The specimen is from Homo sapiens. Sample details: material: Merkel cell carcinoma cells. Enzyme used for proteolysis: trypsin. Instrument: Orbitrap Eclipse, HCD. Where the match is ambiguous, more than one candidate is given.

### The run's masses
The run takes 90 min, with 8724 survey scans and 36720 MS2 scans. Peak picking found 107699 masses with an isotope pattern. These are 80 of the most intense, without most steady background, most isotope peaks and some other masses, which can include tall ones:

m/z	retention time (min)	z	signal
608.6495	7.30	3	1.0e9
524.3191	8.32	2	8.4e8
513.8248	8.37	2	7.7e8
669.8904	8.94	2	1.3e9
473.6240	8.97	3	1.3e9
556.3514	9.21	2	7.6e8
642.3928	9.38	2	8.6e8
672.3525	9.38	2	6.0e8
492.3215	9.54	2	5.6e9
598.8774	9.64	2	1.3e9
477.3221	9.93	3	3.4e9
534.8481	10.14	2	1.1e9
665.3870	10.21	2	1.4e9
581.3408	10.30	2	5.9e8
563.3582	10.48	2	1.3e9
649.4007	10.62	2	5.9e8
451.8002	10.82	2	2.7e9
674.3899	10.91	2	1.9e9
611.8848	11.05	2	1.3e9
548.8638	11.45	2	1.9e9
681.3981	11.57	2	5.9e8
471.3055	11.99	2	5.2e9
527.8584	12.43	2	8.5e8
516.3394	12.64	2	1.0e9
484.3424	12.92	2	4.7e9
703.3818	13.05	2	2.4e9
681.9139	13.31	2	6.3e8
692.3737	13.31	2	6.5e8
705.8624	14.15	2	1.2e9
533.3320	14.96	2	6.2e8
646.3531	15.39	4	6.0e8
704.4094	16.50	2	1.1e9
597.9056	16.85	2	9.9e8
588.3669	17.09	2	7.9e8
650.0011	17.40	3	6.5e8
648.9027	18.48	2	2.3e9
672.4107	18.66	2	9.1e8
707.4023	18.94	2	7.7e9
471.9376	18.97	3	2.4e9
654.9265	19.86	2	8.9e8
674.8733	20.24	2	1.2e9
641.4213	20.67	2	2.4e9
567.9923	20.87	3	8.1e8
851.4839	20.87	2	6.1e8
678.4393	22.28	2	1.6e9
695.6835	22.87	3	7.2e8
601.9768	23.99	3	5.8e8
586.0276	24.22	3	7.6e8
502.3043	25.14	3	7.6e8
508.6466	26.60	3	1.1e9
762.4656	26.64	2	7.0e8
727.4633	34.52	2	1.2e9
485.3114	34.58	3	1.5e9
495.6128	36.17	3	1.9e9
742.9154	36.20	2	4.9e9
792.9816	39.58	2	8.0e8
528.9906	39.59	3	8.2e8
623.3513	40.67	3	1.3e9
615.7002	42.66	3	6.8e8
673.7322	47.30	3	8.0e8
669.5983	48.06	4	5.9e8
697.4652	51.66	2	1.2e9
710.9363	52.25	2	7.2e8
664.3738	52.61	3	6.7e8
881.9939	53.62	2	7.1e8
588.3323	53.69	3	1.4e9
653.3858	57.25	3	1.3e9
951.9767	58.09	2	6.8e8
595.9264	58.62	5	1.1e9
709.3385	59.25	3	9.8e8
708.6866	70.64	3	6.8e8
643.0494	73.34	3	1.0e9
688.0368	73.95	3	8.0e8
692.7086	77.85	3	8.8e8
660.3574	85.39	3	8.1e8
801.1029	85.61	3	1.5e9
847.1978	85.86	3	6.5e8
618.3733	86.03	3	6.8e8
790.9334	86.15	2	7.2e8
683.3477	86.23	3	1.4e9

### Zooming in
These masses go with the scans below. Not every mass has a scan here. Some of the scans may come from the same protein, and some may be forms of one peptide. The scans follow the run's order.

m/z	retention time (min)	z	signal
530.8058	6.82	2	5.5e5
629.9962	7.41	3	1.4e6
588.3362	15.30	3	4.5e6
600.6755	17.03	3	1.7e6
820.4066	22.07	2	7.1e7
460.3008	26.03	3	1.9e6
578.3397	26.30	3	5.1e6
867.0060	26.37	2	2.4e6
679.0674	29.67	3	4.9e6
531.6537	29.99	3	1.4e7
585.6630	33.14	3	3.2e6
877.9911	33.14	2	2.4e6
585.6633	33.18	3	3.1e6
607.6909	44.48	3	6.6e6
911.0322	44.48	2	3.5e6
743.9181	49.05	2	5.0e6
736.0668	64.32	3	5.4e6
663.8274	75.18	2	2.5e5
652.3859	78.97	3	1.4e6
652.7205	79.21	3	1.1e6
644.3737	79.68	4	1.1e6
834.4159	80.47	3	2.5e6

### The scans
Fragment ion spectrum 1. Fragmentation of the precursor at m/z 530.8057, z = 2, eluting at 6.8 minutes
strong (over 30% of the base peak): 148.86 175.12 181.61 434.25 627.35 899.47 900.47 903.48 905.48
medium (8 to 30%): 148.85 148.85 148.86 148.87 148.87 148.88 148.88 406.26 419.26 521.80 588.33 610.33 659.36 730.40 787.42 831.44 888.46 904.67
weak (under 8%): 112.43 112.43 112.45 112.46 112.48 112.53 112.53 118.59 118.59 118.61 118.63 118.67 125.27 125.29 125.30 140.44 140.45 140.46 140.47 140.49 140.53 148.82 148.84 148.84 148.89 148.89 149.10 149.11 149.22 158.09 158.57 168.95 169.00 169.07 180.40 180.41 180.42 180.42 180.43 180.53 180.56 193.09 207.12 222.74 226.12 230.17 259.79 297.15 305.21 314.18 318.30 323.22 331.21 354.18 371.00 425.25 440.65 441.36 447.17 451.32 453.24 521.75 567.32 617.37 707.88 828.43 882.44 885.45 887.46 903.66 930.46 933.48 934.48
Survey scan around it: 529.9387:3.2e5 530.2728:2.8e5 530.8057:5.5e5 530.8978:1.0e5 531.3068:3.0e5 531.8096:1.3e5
Possible identities:
1) [TMTpro]-EPGAAGVR: 0.95
Annotation:
  158.09 y1-NH3
  175.12 y1
  226.12 int. PGA
  297.15 int. PGAA
  305.21 whole tag
  314.18 y7^2+
  331.21 y3
  354.18 int. PGAAG
  406.26 a1
  434.25 b1
  453.24 int. PGAAGV
  521.80 precursor-H2O^2+
  588.33 b3
  610.33 y7-NH3
  627.35 y7
  659.36 b4
  730.40 b5
  787.42 b6

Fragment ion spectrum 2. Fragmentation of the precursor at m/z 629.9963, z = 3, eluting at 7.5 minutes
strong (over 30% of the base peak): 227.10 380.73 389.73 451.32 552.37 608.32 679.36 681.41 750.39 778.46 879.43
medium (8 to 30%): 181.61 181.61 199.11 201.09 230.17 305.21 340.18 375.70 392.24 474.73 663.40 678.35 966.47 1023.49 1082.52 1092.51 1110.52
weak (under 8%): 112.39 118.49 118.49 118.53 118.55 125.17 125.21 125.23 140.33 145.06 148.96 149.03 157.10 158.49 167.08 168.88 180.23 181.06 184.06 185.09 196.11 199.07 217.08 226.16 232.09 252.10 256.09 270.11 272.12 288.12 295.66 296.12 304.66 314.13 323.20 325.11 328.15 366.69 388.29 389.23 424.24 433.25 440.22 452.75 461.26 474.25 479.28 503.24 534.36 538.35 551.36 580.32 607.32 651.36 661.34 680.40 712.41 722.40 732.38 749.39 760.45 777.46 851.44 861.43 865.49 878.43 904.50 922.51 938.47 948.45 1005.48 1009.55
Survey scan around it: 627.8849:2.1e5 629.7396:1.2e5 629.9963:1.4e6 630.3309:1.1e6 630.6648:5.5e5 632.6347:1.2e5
Possible identities:
1) [TMTpro]-SSEAAESGSPETK[TMTpro]: 0.99
Annotation:
  145.06 int. SG
  157.10 int. SP-CO
  167.08 int. SP-H2O
  185.09 int. SP
  199.07 int. SE-H2O
  199.11 int. PE-CO
  201.09 int. EA
  217.08 int. SE
  226.16 y1^2+
  227.10 int. PE
  232.09 int. SGS
  270.11 int. SEA-H2O
  272.12 int. EAA
  288.12 int. SEA
  296.12 int. SPE-H2O
  305.21 whole tag
  314.13 int. SPE
  328.15 int. PET
  380.73 y4-H2O^2+
  389.73 y4^2+
  392.24 b1
  424.24 y5-H2O^2+
  433.25 y5^2+
  451.32 y1
  452.75 y6-H2O^2+
  461.26 b2-H2O
  479.28 b2
  534.36 y2-H2O
  552.37 y2
  580.32 a3
  608.32 b3
  651.36 a4
  661.34 b4-H2O
  663.40 y3-H2O
  679.36 b4
  681.41 y3
  722.40 a5
  732.38 b5-H2O
  750.39 b5
  760.45 y4-H2O
  778.46 y4
  851.44 a6
  861.43 b6-H2O
  865.49 y5
  879.43 b6
  904.50 y6-H2O
  922.51 y6
  938.47 a7
  948.45 b7-H2O
  966.47 b7
  1005.48 b8-H2O
  1009.55 y7
  1023.49 b8
  1082.52 a9
  1092.51 b9-H2O
  1110.52 b9

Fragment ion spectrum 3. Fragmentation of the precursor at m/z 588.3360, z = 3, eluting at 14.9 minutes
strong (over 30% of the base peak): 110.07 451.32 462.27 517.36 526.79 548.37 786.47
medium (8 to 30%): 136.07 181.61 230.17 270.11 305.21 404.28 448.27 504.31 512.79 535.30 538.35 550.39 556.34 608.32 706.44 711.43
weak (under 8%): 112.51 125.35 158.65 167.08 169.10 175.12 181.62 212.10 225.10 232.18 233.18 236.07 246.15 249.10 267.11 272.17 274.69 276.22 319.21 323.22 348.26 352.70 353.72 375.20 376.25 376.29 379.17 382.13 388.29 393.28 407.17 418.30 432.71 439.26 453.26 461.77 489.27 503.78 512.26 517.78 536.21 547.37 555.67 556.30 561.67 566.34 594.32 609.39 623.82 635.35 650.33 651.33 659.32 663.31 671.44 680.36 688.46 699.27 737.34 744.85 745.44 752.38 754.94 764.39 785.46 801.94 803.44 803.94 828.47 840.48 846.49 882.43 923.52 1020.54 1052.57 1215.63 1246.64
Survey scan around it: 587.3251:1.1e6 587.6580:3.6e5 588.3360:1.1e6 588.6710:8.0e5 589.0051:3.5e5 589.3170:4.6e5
Possible identities:
1) [TMTpro]-VLPGDHEYPK[TMTpro]: 0.99
Annotation:
  110.07 Imm-H
  136.07 Imm-Y
  249.10 int. HE-H2O
  267.11 int. HE
  270.11 int. PGD
  274.69 y2^2+
  305.21 whole tag
  376.29 a1
  382.13 int. DHE
  404.28 b1
  407.17 int. PGDH
  451.32 y1
  453.26 b6-H2O^2+
  462.27 b6^2+
  489.27 y5^2+
  517.36 b2
  517.78 b7-H2O^2+
  526.79 b7^2+
  536.21 int. PGDHE
  548.37 y2
  608.32 b8^2+
  623.82 y8^2+
  671.44 b4
  680.36 y9^2+
  699.27 int. PGDHEY
  711.43 y3
  786.47 b5
  840.48 y4
  923.52 b6
  1052.57 b7
  1215.63 b8
  1246.64 y8

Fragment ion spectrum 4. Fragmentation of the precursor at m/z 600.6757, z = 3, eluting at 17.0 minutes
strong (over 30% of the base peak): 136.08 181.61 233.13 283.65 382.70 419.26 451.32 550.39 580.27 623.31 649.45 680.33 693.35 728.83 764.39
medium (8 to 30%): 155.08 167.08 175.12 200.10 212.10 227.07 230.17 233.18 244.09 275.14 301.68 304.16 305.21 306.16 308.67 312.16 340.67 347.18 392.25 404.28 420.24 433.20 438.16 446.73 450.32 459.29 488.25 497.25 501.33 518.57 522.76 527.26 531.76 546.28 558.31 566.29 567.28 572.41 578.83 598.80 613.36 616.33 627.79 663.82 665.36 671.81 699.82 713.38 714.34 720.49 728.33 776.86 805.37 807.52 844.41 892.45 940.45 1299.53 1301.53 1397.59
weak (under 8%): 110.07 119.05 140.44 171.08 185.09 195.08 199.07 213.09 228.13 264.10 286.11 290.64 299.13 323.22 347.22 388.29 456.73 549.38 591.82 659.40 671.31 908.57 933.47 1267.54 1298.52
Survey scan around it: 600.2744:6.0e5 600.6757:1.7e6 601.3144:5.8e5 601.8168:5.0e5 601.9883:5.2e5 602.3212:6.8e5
Possible identities:
1) [TMTpro]-N[Deamidated]C[Carbamidomethyl]IAQTSAVVK[TMTpro]: 0.99
Annotation:
  305.21 whole tag
  392.25 a1
  420.24 b1
  451.32 y1
  550.39 y2
  580.27 b2
  649.45 y3
  665.36 a3
  693.35 b3
  720.49 y4
  764.39 b4
  807.52 y5
  892.45 b5
  908.57 y6

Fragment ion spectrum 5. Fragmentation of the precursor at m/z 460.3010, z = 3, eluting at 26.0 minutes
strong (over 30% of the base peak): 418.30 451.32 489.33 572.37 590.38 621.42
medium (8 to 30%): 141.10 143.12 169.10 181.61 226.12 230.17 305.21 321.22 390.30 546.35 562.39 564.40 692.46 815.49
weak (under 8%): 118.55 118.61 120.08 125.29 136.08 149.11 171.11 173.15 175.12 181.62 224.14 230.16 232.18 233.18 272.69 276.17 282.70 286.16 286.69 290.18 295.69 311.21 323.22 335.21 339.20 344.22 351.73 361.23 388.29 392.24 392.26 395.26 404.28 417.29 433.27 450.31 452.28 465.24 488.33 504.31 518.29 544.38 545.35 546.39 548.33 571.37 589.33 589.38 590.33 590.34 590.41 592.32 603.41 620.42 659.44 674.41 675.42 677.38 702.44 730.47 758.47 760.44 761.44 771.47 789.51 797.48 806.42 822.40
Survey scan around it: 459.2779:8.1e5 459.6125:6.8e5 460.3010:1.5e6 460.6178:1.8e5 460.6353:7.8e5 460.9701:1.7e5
Possible identities:
1) [TMTpro]-LATPAGLK[TMTpro]: 0.99
Annotation:
  141.10 int. PA-CO
  143.12 int. GL-CO
  169.10 int. PA
  171.11 int. GL
  226.12 int. PAG
  282.70 y2^2+
  305.21 whole tag
  339.20 int. PAGL
  390.30 a1
  395.26 y5^2+
  418.30 b1
  451.32 y1
  489.33 b2
  546.39 y2-H2O
  562.39 a3
  564.40 y2
  572.37 b3-H2O
  590.38 b3
  603.41 y3-H2O
  621.42 y3
  692.46 y4
  730.47 a5
  758.47 b5
  789.51 y5
  797.48 b6-H2O
  815.49 b6

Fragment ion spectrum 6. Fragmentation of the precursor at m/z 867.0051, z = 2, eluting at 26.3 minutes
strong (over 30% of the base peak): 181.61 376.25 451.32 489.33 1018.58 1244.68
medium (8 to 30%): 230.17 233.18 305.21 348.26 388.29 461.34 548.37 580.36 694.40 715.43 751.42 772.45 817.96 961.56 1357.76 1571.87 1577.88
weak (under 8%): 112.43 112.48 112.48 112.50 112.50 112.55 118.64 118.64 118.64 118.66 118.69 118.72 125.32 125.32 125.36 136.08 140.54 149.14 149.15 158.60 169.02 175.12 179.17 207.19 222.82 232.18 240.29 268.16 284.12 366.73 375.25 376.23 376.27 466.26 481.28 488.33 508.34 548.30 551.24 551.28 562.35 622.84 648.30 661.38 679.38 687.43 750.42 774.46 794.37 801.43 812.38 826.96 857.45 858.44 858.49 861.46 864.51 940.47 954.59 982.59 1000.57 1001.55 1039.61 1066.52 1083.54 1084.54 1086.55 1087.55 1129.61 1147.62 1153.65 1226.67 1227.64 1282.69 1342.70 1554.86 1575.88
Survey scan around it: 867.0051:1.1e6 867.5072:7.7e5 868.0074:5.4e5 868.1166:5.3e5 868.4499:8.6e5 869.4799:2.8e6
Possible identities:
1) [TMTpro]-ALPEGPLGNEK[TMTpro]: 0.99
Annotation:
  268.16 int. GPL
  284.12 int. PEG
  305.21 whole tag
  348.26 a1
  376.25 b1
  451.32 y1
  461.34 a2
  481.28 y6^2+
  489.33 b2
  551.28 int. PEGPLG
  562.35 y2-H2O
  580.36 y2
  622.84 y9^2+
  679.38 y10^2+
  687.43 a4
  694.40 y3
  715.43 b4
  751.42 y4
  772.45 b5
  858.49 precursor-NH3^2+
  864.51 y5
  954.59 a7
  961.56 y6
  982.59 b7
  1000.57 y7-H2O
  1001.55 y7-NH3
  1018.58 y7
  1039.61 b8
  1129.61 y8-H2O
  1147.62 y8
  1153.65 b9
  1226.67 y9-H2O
  1227.64 y9-NH3
  1244.68 y9
  1282.69 b10
  1357.76 y10

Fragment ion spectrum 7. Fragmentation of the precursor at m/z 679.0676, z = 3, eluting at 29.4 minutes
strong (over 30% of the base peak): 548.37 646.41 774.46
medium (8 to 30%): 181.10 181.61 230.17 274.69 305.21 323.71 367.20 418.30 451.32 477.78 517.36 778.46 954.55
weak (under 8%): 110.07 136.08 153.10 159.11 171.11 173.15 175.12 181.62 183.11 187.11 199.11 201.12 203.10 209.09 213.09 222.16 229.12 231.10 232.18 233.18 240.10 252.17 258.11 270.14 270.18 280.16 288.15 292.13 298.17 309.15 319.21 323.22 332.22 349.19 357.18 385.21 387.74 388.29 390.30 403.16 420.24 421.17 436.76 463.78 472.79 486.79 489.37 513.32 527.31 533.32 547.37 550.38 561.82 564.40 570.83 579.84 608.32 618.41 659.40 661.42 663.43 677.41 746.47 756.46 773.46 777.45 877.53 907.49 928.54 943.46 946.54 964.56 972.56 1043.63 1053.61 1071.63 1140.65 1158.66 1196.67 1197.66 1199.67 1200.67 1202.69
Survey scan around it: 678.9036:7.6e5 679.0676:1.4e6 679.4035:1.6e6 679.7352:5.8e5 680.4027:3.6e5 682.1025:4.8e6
Possible identities:
1) [TMTpro]-IVEQPTVSVTEPK[TMTpro]: 0.99
Annotation:
  159.11 int. VS-CO
  171.11 int. PT-CO
  181.10 int. PT-H2O
  183.11 int. TV-H2O
  187.11 int. VS
  199.11 int. PT
  201.12 int. TV
  203.10 int. TE-CO
  213.09 int. TE-H2O
  229.12 int. VE
  231.10 int. TE
  240.10 int. EQ-H2O
  258.11 int. EQ
  270.14 int. TVS-H2O
  274.69 y2^2+
  280.16 int. PTV-H2O
  288.15 int. TVS
  298.17 int. PTV
  305.21 whole tag
  357.18 int. VEQ
  385.21 int. PTVS
  390.30 a1
  418.30 b1
  451.32 y1
  489.37 a2
  517.36 b2
  548.37 y2
  618.41 a3
  646.41 b3
  659.40 y3-H2O
  677.41 y3
  746.47 a4
  756.46 b4-H2O
  774.46 b4
  778.46 y4
  877.53 y5
  946.54 y6-H2O
  954.55 b6-H2O
  964.56 y6
  972.56 b6
  1043.63 a7
  1053.61 b7-H2O
  1071.63 b7
  1140.65 b8-H2O
  1158.66 b8

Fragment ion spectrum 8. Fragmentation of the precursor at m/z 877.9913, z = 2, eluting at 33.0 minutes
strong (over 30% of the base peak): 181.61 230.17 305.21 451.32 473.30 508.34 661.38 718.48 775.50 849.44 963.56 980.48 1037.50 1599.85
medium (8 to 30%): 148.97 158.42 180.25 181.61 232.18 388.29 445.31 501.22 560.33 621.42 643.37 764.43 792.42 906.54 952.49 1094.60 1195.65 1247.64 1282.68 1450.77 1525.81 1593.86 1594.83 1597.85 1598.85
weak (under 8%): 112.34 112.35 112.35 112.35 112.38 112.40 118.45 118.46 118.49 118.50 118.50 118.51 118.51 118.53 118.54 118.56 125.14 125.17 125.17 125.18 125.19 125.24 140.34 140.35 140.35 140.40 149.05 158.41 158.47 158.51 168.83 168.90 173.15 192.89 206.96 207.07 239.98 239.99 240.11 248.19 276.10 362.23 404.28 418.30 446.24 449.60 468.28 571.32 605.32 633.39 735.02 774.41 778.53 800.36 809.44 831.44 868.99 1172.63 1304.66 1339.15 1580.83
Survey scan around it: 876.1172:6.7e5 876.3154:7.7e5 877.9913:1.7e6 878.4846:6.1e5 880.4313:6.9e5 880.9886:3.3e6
Possible identities:
1) [TMTpro]-PASTMGMGPLGK[TMTpro]: 0.99
Annotation:
  305.21 whole tag
  445.31 a2
  451.32 y1
  473.30 b2
  508.34 y2
  560.33 b3
  621.42 y3
  633.39 a4
  643.37 b4-H2O
  661.38 b4
  718.48 y4
  764.43 a5
  774.41 b5-H2O
  775.50 y5
  792.42 b5
  831.44 b6-H2O
  849.44 b6
  868.99 precursor-H2O^2+
  906.54 y6
  952.49 a7
  963.56 y7
  980.48 b7
  1037.50 b8
  1094.60 y8
  1195.65 y9
  1247.64 b10
  1282.68 y10
  1304.66 b11

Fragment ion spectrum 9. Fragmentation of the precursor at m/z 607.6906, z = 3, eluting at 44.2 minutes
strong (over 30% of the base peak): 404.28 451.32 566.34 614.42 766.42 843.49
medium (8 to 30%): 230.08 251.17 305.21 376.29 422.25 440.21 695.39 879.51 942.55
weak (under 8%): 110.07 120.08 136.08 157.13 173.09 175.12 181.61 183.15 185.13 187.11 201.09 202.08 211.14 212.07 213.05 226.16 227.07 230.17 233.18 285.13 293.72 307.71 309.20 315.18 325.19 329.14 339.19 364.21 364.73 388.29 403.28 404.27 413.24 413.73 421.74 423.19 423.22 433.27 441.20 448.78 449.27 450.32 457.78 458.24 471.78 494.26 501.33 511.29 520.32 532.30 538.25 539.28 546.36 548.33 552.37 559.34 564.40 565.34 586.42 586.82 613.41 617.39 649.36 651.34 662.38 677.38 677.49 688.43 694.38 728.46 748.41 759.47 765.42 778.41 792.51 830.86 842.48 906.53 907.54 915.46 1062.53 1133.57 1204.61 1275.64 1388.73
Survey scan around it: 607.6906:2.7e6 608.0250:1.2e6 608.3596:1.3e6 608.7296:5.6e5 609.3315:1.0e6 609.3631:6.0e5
Possible identities:
1) [TMTpro]-VPINDVLAEDK[TMTpro]: 0.99
Annotation:
  157.13 int. LA-CO
  173.09 int. AE-CO
  183.15 int. PI-CO
  185.13 int. LA
  201.09 int. AE
  202.08 int. ND-CO
  211.14 int. PI
  226.16 y1^2+
  230.08 int. ND
  305.21 whole tag
  325.19 int. PIN
  329.14 int. NDV
  339.19 y3-H2O^2+
  376.29 a1
  404.28 b1
  413.24 int. VLAE
  440.21 int. PIND
  451.32 y1
  501.33 b2
  539.28 int. PINDV
  548.33 y2-H2O
  566.34 y2
  586.42 a3
  614.42 b3
  677.38 y3-H2O
  695.39 y3
  728.46 b4
  748.41 y4-H2O
  766.42 y4
  843.49 b5
  879.51 y5
  942.55 b6

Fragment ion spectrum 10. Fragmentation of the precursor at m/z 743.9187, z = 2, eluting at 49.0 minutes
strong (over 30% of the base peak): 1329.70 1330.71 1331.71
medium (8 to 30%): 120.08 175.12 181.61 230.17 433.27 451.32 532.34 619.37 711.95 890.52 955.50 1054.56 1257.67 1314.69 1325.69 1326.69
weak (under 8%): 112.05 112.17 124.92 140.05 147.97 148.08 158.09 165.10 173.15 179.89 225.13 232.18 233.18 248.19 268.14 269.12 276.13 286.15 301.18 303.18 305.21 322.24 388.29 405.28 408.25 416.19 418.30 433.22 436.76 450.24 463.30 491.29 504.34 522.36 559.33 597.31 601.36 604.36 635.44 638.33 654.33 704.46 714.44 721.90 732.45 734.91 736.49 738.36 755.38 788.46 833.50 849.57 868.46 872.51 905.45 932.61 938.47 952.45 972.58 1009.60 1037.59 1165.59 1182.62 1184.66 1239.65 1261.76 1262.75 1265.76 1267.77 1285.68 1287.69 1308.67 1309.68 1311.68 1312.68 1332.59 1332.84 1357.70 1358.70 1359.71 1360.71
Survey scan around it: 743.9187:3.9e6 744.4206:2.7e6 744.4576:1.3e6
Possible identities:
1) [TMTpro]-QVSITGFFQR: 0.99
Annotation:
  120.08 Imm-F
  158.09 y1-NH3
  175.12 y1
  286.15 y2-NH3
  303.18 y2
  305.21 whole tag
  405.28 a1
  433.22 y3-NH3
  433.27 b1
  450.24 y3
  504.34 a2
  532.34 b2
  597.31 y4
  601.36 b3-H2O
  619.37 b3
  654.33 y5
  704.46 a4
  714.44 b4-H2O
  732.45 b4
  734.91 precursor-H2O^2+
  738.36 y6-NH3
  755.38 y6
  833.50 b5
  868.46 y7
  872.51 b6-H2O
  890.52 b6
  938.47 y8-NH3
  955.50 y8
  1009.60 a7
  1037.59 b7
  1054.56 y9
  1184.66 b8

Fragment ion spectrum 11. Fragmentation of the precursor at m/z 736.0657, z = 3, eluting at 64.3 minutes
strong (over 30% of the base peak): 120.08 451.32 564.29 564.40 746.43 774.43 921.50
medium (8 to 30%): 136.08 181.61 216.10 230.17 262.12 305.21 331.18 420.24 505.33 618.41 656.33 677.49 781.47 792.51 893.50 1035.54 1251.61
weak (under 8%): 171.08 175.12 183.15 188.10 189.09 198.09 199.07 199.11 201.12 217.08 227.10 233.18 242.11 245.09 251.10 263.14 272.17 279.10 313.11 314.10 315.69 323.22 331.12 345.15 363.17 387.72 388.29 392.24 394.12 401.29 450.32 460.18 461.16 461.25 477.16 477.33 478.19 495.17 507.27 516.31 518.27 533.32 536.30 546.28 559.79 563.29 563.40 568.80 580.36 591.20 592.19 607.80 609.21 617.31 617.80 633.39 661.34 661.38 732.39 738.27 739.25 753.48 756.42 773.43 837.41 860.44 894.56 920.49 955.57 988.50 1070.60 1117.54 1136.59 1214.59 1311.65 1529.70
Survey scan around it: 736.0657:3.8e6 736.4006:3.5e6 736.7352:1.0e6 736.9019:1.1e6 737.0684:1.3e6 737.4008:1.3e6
Possible identities:
1) [TMTpro]-DSGPLFNTDYDILK[TMTpro]: 0.99
Annotation:
  120.08 Imm-F
  136.08 Imm-Y
  188.10 int. NT-CO
  189.09 int. TD-CO
  198.09 int. NT-H2O
  199.07 int. TD-H2O
  216.10 int. NT
  217.08 int. TD
  242.11 int. SGP
  251.10 int. DY-CO
  262.12 int. FN
  279.10 int. DY
  305.21 whole tag
  313.11 int. NTD-H2O
  331.12 int. NTD
  345.15 int. FNT-H2O
  363.17 int. FNT
  392.24 a1
  394.12 int. DYD
  420.24 b1
  451.32 y1
  478.19 int. FNTD
  495.17 int. TDYD
  507.27 b2
  536.30 a3
  546.28 b3-H2O
  564.29 b3
  564.40 y2
  661.34 b4
  677.49 y3
  746.43 a5
  756.42 b5-H2O
  773.43 y10^2+
  774.43 b5
  792.51 y4
  893.50 a6
  921.50 b6
  955.57 y5
  1035.54 b7
  1070.60 y6
  1136.59 b8
  1251.61 b9
  1529.70 b11

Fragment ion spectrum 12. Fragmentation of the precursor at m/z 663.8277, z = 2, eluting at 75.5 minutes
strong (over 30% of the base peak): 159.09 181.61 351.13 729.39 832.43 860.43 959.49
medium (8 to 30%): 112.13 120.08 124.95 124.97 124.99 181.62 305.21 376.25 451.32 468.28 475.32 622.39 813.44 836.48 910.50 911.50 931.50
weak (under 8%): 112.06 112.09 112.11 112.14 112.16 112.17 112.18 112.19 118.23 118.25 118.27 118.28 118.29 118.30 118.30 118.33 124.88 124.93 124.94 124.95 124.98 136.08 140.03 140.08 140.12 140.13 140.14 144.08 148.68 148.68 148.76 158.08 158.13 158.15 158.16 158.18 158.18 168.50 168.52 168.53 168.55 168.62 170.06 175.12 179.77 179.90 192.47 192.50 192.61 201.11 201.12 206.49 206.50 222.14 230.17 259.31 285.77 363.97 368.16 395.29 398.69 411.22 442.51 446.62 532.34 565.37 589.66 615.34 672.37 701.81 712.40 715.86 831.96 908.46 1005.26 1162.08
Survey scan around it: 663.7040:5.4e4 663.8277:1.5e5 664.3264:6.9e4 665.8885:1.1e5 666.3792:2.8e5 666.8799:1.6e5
Possible identities:
1) [TMTpro]-YFGGMVWY: 0.95
Annotation:
  120.08 Imm-F
  136.08 Imm-Y
  159.09 Imm-W
  305.21 whole tag
  368.16 y2
  468.28 b1
  615.34 b2
  672.37 b3
  729.39 b4
  832.43 a5
  860.43 b5
  931.50 a6
  959.49 b6

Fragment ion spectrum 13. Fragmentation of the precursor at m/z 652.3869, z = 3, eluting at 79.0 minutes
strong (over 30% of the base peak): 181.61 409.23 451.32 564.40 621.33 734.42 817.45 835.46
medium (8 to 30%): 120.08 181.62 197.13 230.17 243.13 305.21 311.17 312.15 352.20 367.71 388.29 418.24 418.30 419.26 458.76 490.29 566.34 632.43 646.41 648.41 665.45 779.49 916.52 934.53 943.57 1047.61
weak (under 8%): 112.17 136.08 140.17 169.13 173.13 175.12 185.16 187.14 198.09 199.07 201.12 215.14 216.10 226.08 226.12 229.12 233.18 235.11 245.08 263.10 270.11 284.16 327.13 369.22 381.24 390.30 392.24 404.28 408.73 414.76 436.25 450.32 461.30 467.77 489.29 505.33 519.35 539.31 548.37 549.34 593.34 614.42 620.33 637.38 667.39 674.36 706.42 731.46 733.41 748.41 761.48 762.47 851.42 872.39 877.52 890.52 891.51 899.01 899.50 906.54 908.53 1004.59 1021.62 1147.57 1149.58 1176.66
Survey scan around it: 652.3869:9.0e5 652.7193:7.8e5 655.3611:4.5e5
Possible identities:
1) [TMTpro]-NAMITVLENTIK[TMTpro]: 0.99
Annotation:
  173.13 int. TV-CO
  187.14 int. IT-CO
  197.13 int. IT-H2O
  198.09 int. NT-H2O
  201.12 int. TV
  215.14 int. IT
  216.10 int. NT
  243.13 int. LE
  305.21 whole tag
  381.24 y4-H2O^2+
  419.26 b1
  451.32 y1
  489.29 y10^3+
  490.29 b2
  564.40 y2
  593.34 a3
  621.33 b3
  665.45 y3
  706.42 a4
  734.42 b4
  761.48 y4-H2O
  762.47 y4-NH3
  779.49 y4
  817.45 b5-H2O
  835.46 b5
  890.52 y5-H2O
  891.51 y5-NH3
  906.54 a6
  908.53 y5
  916.52 b6-H2O
  934.53 b6
  1004.59 y6-NH3
  1021.62 y6
  1047.61 b7
  1176.66 b8

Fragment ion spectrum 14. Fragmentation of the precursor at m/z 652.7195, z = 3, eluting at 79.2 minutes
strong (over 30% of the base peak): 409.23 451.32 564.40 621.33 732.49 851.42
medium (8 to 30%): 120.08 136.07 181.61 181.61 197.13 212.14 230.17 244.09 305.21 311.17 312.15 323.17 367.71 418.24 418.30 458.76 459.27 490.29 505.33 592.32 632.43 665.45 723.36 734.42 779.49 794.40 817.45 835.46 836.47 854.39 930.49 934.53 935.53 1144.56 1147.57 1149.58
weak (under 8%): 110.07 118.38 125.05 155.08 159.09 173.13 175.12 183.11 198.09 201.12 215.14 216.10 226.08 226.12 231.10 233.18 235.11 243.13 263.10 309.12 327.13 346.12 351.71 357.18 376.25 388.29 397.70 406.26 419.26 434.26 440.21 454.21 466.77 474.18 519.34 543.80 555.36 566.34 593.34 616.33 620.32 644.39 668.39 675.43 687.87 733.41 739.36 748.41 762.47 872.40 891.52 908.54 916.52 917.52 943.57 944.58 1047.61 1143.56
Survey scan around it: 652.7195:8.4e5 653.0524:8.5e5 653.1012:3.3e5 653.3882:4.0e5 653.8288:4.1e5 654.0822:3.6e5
Possible identities:
1) [TMTpro]-NAMITVLENTIK[TMTpro] selected as M+1: 0.99
Annotation:
  305.21 whole tag
  357.18 int. LEN
  419.26 b1
  451.32 y1
  490.29 b2
  564.40 y2
  593.34 a3
  621.33 b3
  665.45 y3
  734.42 b4
  762.47 y4-NH3
  779.49 y4
  817.45 b5-H2O
  835.46 b5
  836.47 b5 iso1
  891.52 y5-NH3
  908.54 y5
  916.52 b6-H2O
  917.52 b6-H2O iso1
  934.53 b6
  935.53 b6 iso1
  1047.61 b7

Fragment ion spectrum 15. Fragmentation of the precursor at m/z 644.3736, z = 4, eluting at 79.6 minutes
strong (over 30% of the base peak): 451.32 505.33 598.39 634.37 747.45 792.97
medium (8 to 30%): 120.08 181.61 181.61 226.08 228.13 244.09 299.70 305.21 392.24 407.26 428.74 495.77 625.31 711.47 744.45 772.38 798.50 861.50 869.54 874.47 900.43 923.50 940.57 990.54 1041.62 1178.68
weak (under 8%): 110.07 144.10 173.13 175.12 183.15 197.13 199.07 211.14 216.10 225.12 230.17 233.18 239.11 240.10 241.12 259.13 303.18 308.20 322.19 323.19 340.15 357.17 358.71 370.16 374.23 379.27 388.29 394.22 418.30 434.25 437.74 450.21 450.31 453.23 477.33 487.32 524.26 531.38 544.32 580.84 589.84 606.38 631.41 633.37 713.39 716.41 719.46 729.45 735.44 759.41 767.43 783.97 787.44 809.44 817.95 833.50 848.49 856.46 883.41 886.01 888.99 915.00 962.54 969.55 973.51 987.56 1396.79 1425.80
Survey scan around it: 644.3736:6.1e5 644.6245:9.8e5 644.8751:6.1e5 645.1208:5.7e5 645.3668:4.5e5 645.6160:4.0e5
Possible identities: no confident match

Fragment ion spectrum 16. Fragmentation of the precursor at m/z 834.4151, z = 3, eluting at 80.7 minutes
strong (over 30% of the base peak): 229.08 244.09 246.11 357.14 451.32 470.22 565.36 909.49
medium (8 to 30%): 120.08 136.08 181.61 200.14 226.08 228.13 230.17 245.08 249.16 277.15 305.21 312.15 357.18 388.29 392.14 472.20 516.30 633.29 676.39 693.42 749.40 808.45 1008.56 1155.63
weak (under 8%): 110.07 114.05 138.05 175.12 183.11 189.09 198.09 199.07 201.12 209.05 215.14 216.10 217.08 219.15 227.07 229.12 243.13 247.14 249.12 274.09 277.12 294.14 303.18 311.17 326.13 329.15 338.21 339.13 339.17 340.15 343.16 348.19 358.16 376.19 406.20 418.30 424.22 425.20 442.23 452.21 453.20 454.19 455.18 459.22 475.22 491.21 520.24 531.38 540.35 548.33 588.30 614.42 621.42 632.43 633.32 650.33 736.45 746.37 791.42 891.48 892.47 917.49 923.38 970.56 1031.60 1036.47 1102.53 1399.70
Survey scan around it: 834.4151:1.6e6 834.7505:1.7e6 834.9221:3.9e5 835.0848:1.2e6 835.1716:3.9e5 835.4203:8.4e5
Possible identities:
1) [Acetyl]-ADQLYLENIDEFVTDQNK[TMTpro]: 0.99
Annotation:
  114.05 b1
  120.08 Imm-F
  136.08 Imm-Y
  183.11 int. VT-H2O
  189.09 int. TD-CO
  199.07 int. TD-H2O
  200.14 int. NI-CO
  201.12 int. VT
  215.14 int. LE-CO
  216.10 int. DQ-CO
  217.08 int. TD
  219.15 int. FV-CO
  227.07 int. DE-H2O
  228.13 int. NI
  229.08 b2
  229.12 int. ID
  243.13 int. LE
  244.09 int. DQ
  245.08 int. DE
  247.14 int. FV
  249.12 int. EF-CO
  249.16 int. LY-CO
  277.12 int. EF
  277.15 int. LY
  305.21 whole tag
  329.15 a3
  339.13 b3-H2O
  340.15 int. IDE-H2O
  343.16 int. NID
  348.19 int. FVT
  357.14 b3
  357.18 int. DQL
  358.16 int. IDE
  376.19 int. EFV
  392.14 int. DEF
  406.20 int. YLE
  442.23 a4
  451.32 y1
  452.21 b4-H2O
  453.20 b4-NH3
  470.22 b4
  472.20 int. ENID
  491.21 int. DEFV
  520.24 int. DQLY
  548.33 y2-NH3
  565.36 y2
  633.29 b5
  676.39 y3-NH3
  693.42 y3
  746.37 b6
  791.42 y4-NH3
  808.45 y4
  891.48 y5-H2O
  892.47 y5-NH3
  909.49 y5
  1008.56 y6
  1102.53 b9
  1155.63 y7
  1399.70 y9

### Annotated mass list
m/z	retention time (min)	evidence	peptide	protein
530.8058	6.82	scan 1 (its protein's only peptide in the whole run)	[TMTpro]-EPGAAGVR	NOC4L (rests on one peptide)
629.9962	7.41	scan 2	[TMTpro]-SSEAAESGSPETK[TMTpro]	MRPS22
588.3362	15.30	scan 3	[TMTpro]-VLPGDHEYPK[TMTpro]	TRAPPC11
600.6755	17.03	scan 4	[TMTpro]-N[Deamidated]C[Carbamidomethyl]IAQTSAVVK[TMTpro]	MIX23
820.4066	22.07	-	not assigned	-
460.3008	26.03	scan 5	[TMTpro]-LATPAGLK[TMTpro]	POLD3
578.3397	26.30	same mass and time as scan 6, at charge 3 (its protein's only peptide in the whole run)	[TMTpro]-ALPEGPLGNEK[TMTpro]	NBR1 (rests on one peptide)
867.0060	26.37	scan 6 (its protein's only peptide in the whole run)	[TMTpro]-ALPEGPLGNEK[TMTpro]	NBR1 (rests on one peptide)
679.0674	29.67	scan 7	[TMTpro]-IVEQPTVSVTEPK[TMTpro]	POLD3
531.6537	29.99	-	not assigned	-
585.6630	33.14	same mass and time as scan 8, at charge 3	[TMTpro]-PASTMGMGPLGK[TMTpro]	TCOF1
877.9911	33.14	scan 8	[TMTpro]-PASTMGMGPLGK[TMTpro]	TCOF1
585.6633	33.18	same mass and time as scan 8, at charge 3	[TMTpro]-PASTMGMGPLGK[TMTpro]	TCOF1
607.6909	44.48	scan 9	[TMTpro]-VPINDVLAEDK[TMTpro]	MRPS22
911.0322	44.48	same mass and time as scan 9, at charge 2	[TMTpro]-VPINDVLAEDK[TMTpro]	MRPS22
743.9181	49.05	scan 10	[TMTpro]-QVSITGFFQR	POLD3
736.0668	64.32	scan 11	[TMTpro]-DSGPLFNTDYDILK[TMTpro]	POLD3
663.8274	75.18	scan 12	[TMTpro]-YFGGMVWY	MRPS22
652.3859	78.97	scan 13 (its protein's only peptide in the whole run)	[TMTpro]-NAMITVLENTIK[TMTpro]	CCDC92 (rests on one peptide)
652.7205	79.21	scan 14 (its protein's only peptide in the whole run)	[TMTpro]-NAMITVLENTIK[TMTpro] selected as M+1	CCDC92 (rests on one peptide)
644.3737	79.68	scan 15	not assigned	-
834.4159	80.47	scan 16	[Acetyl]-ADQLYLENIDEFVTDQNK[TMTpro]	POLD3

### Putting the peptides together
- Scans 2, 9 and 12: 3 peptides of Small ribosomal subunit protein mS22 (MRPS22, P82650). These scans cover residues 54-66, 136-146 and 267-274 of its 360 residues.
- Scans 5, 7, 10, 11 and 16: 5 peptides of DNA polymerase delta subunit 3 (POLD3, Q15054). These scans cover residues 2-19, 110-123, 262-282 and 456-465 of its 466 residues.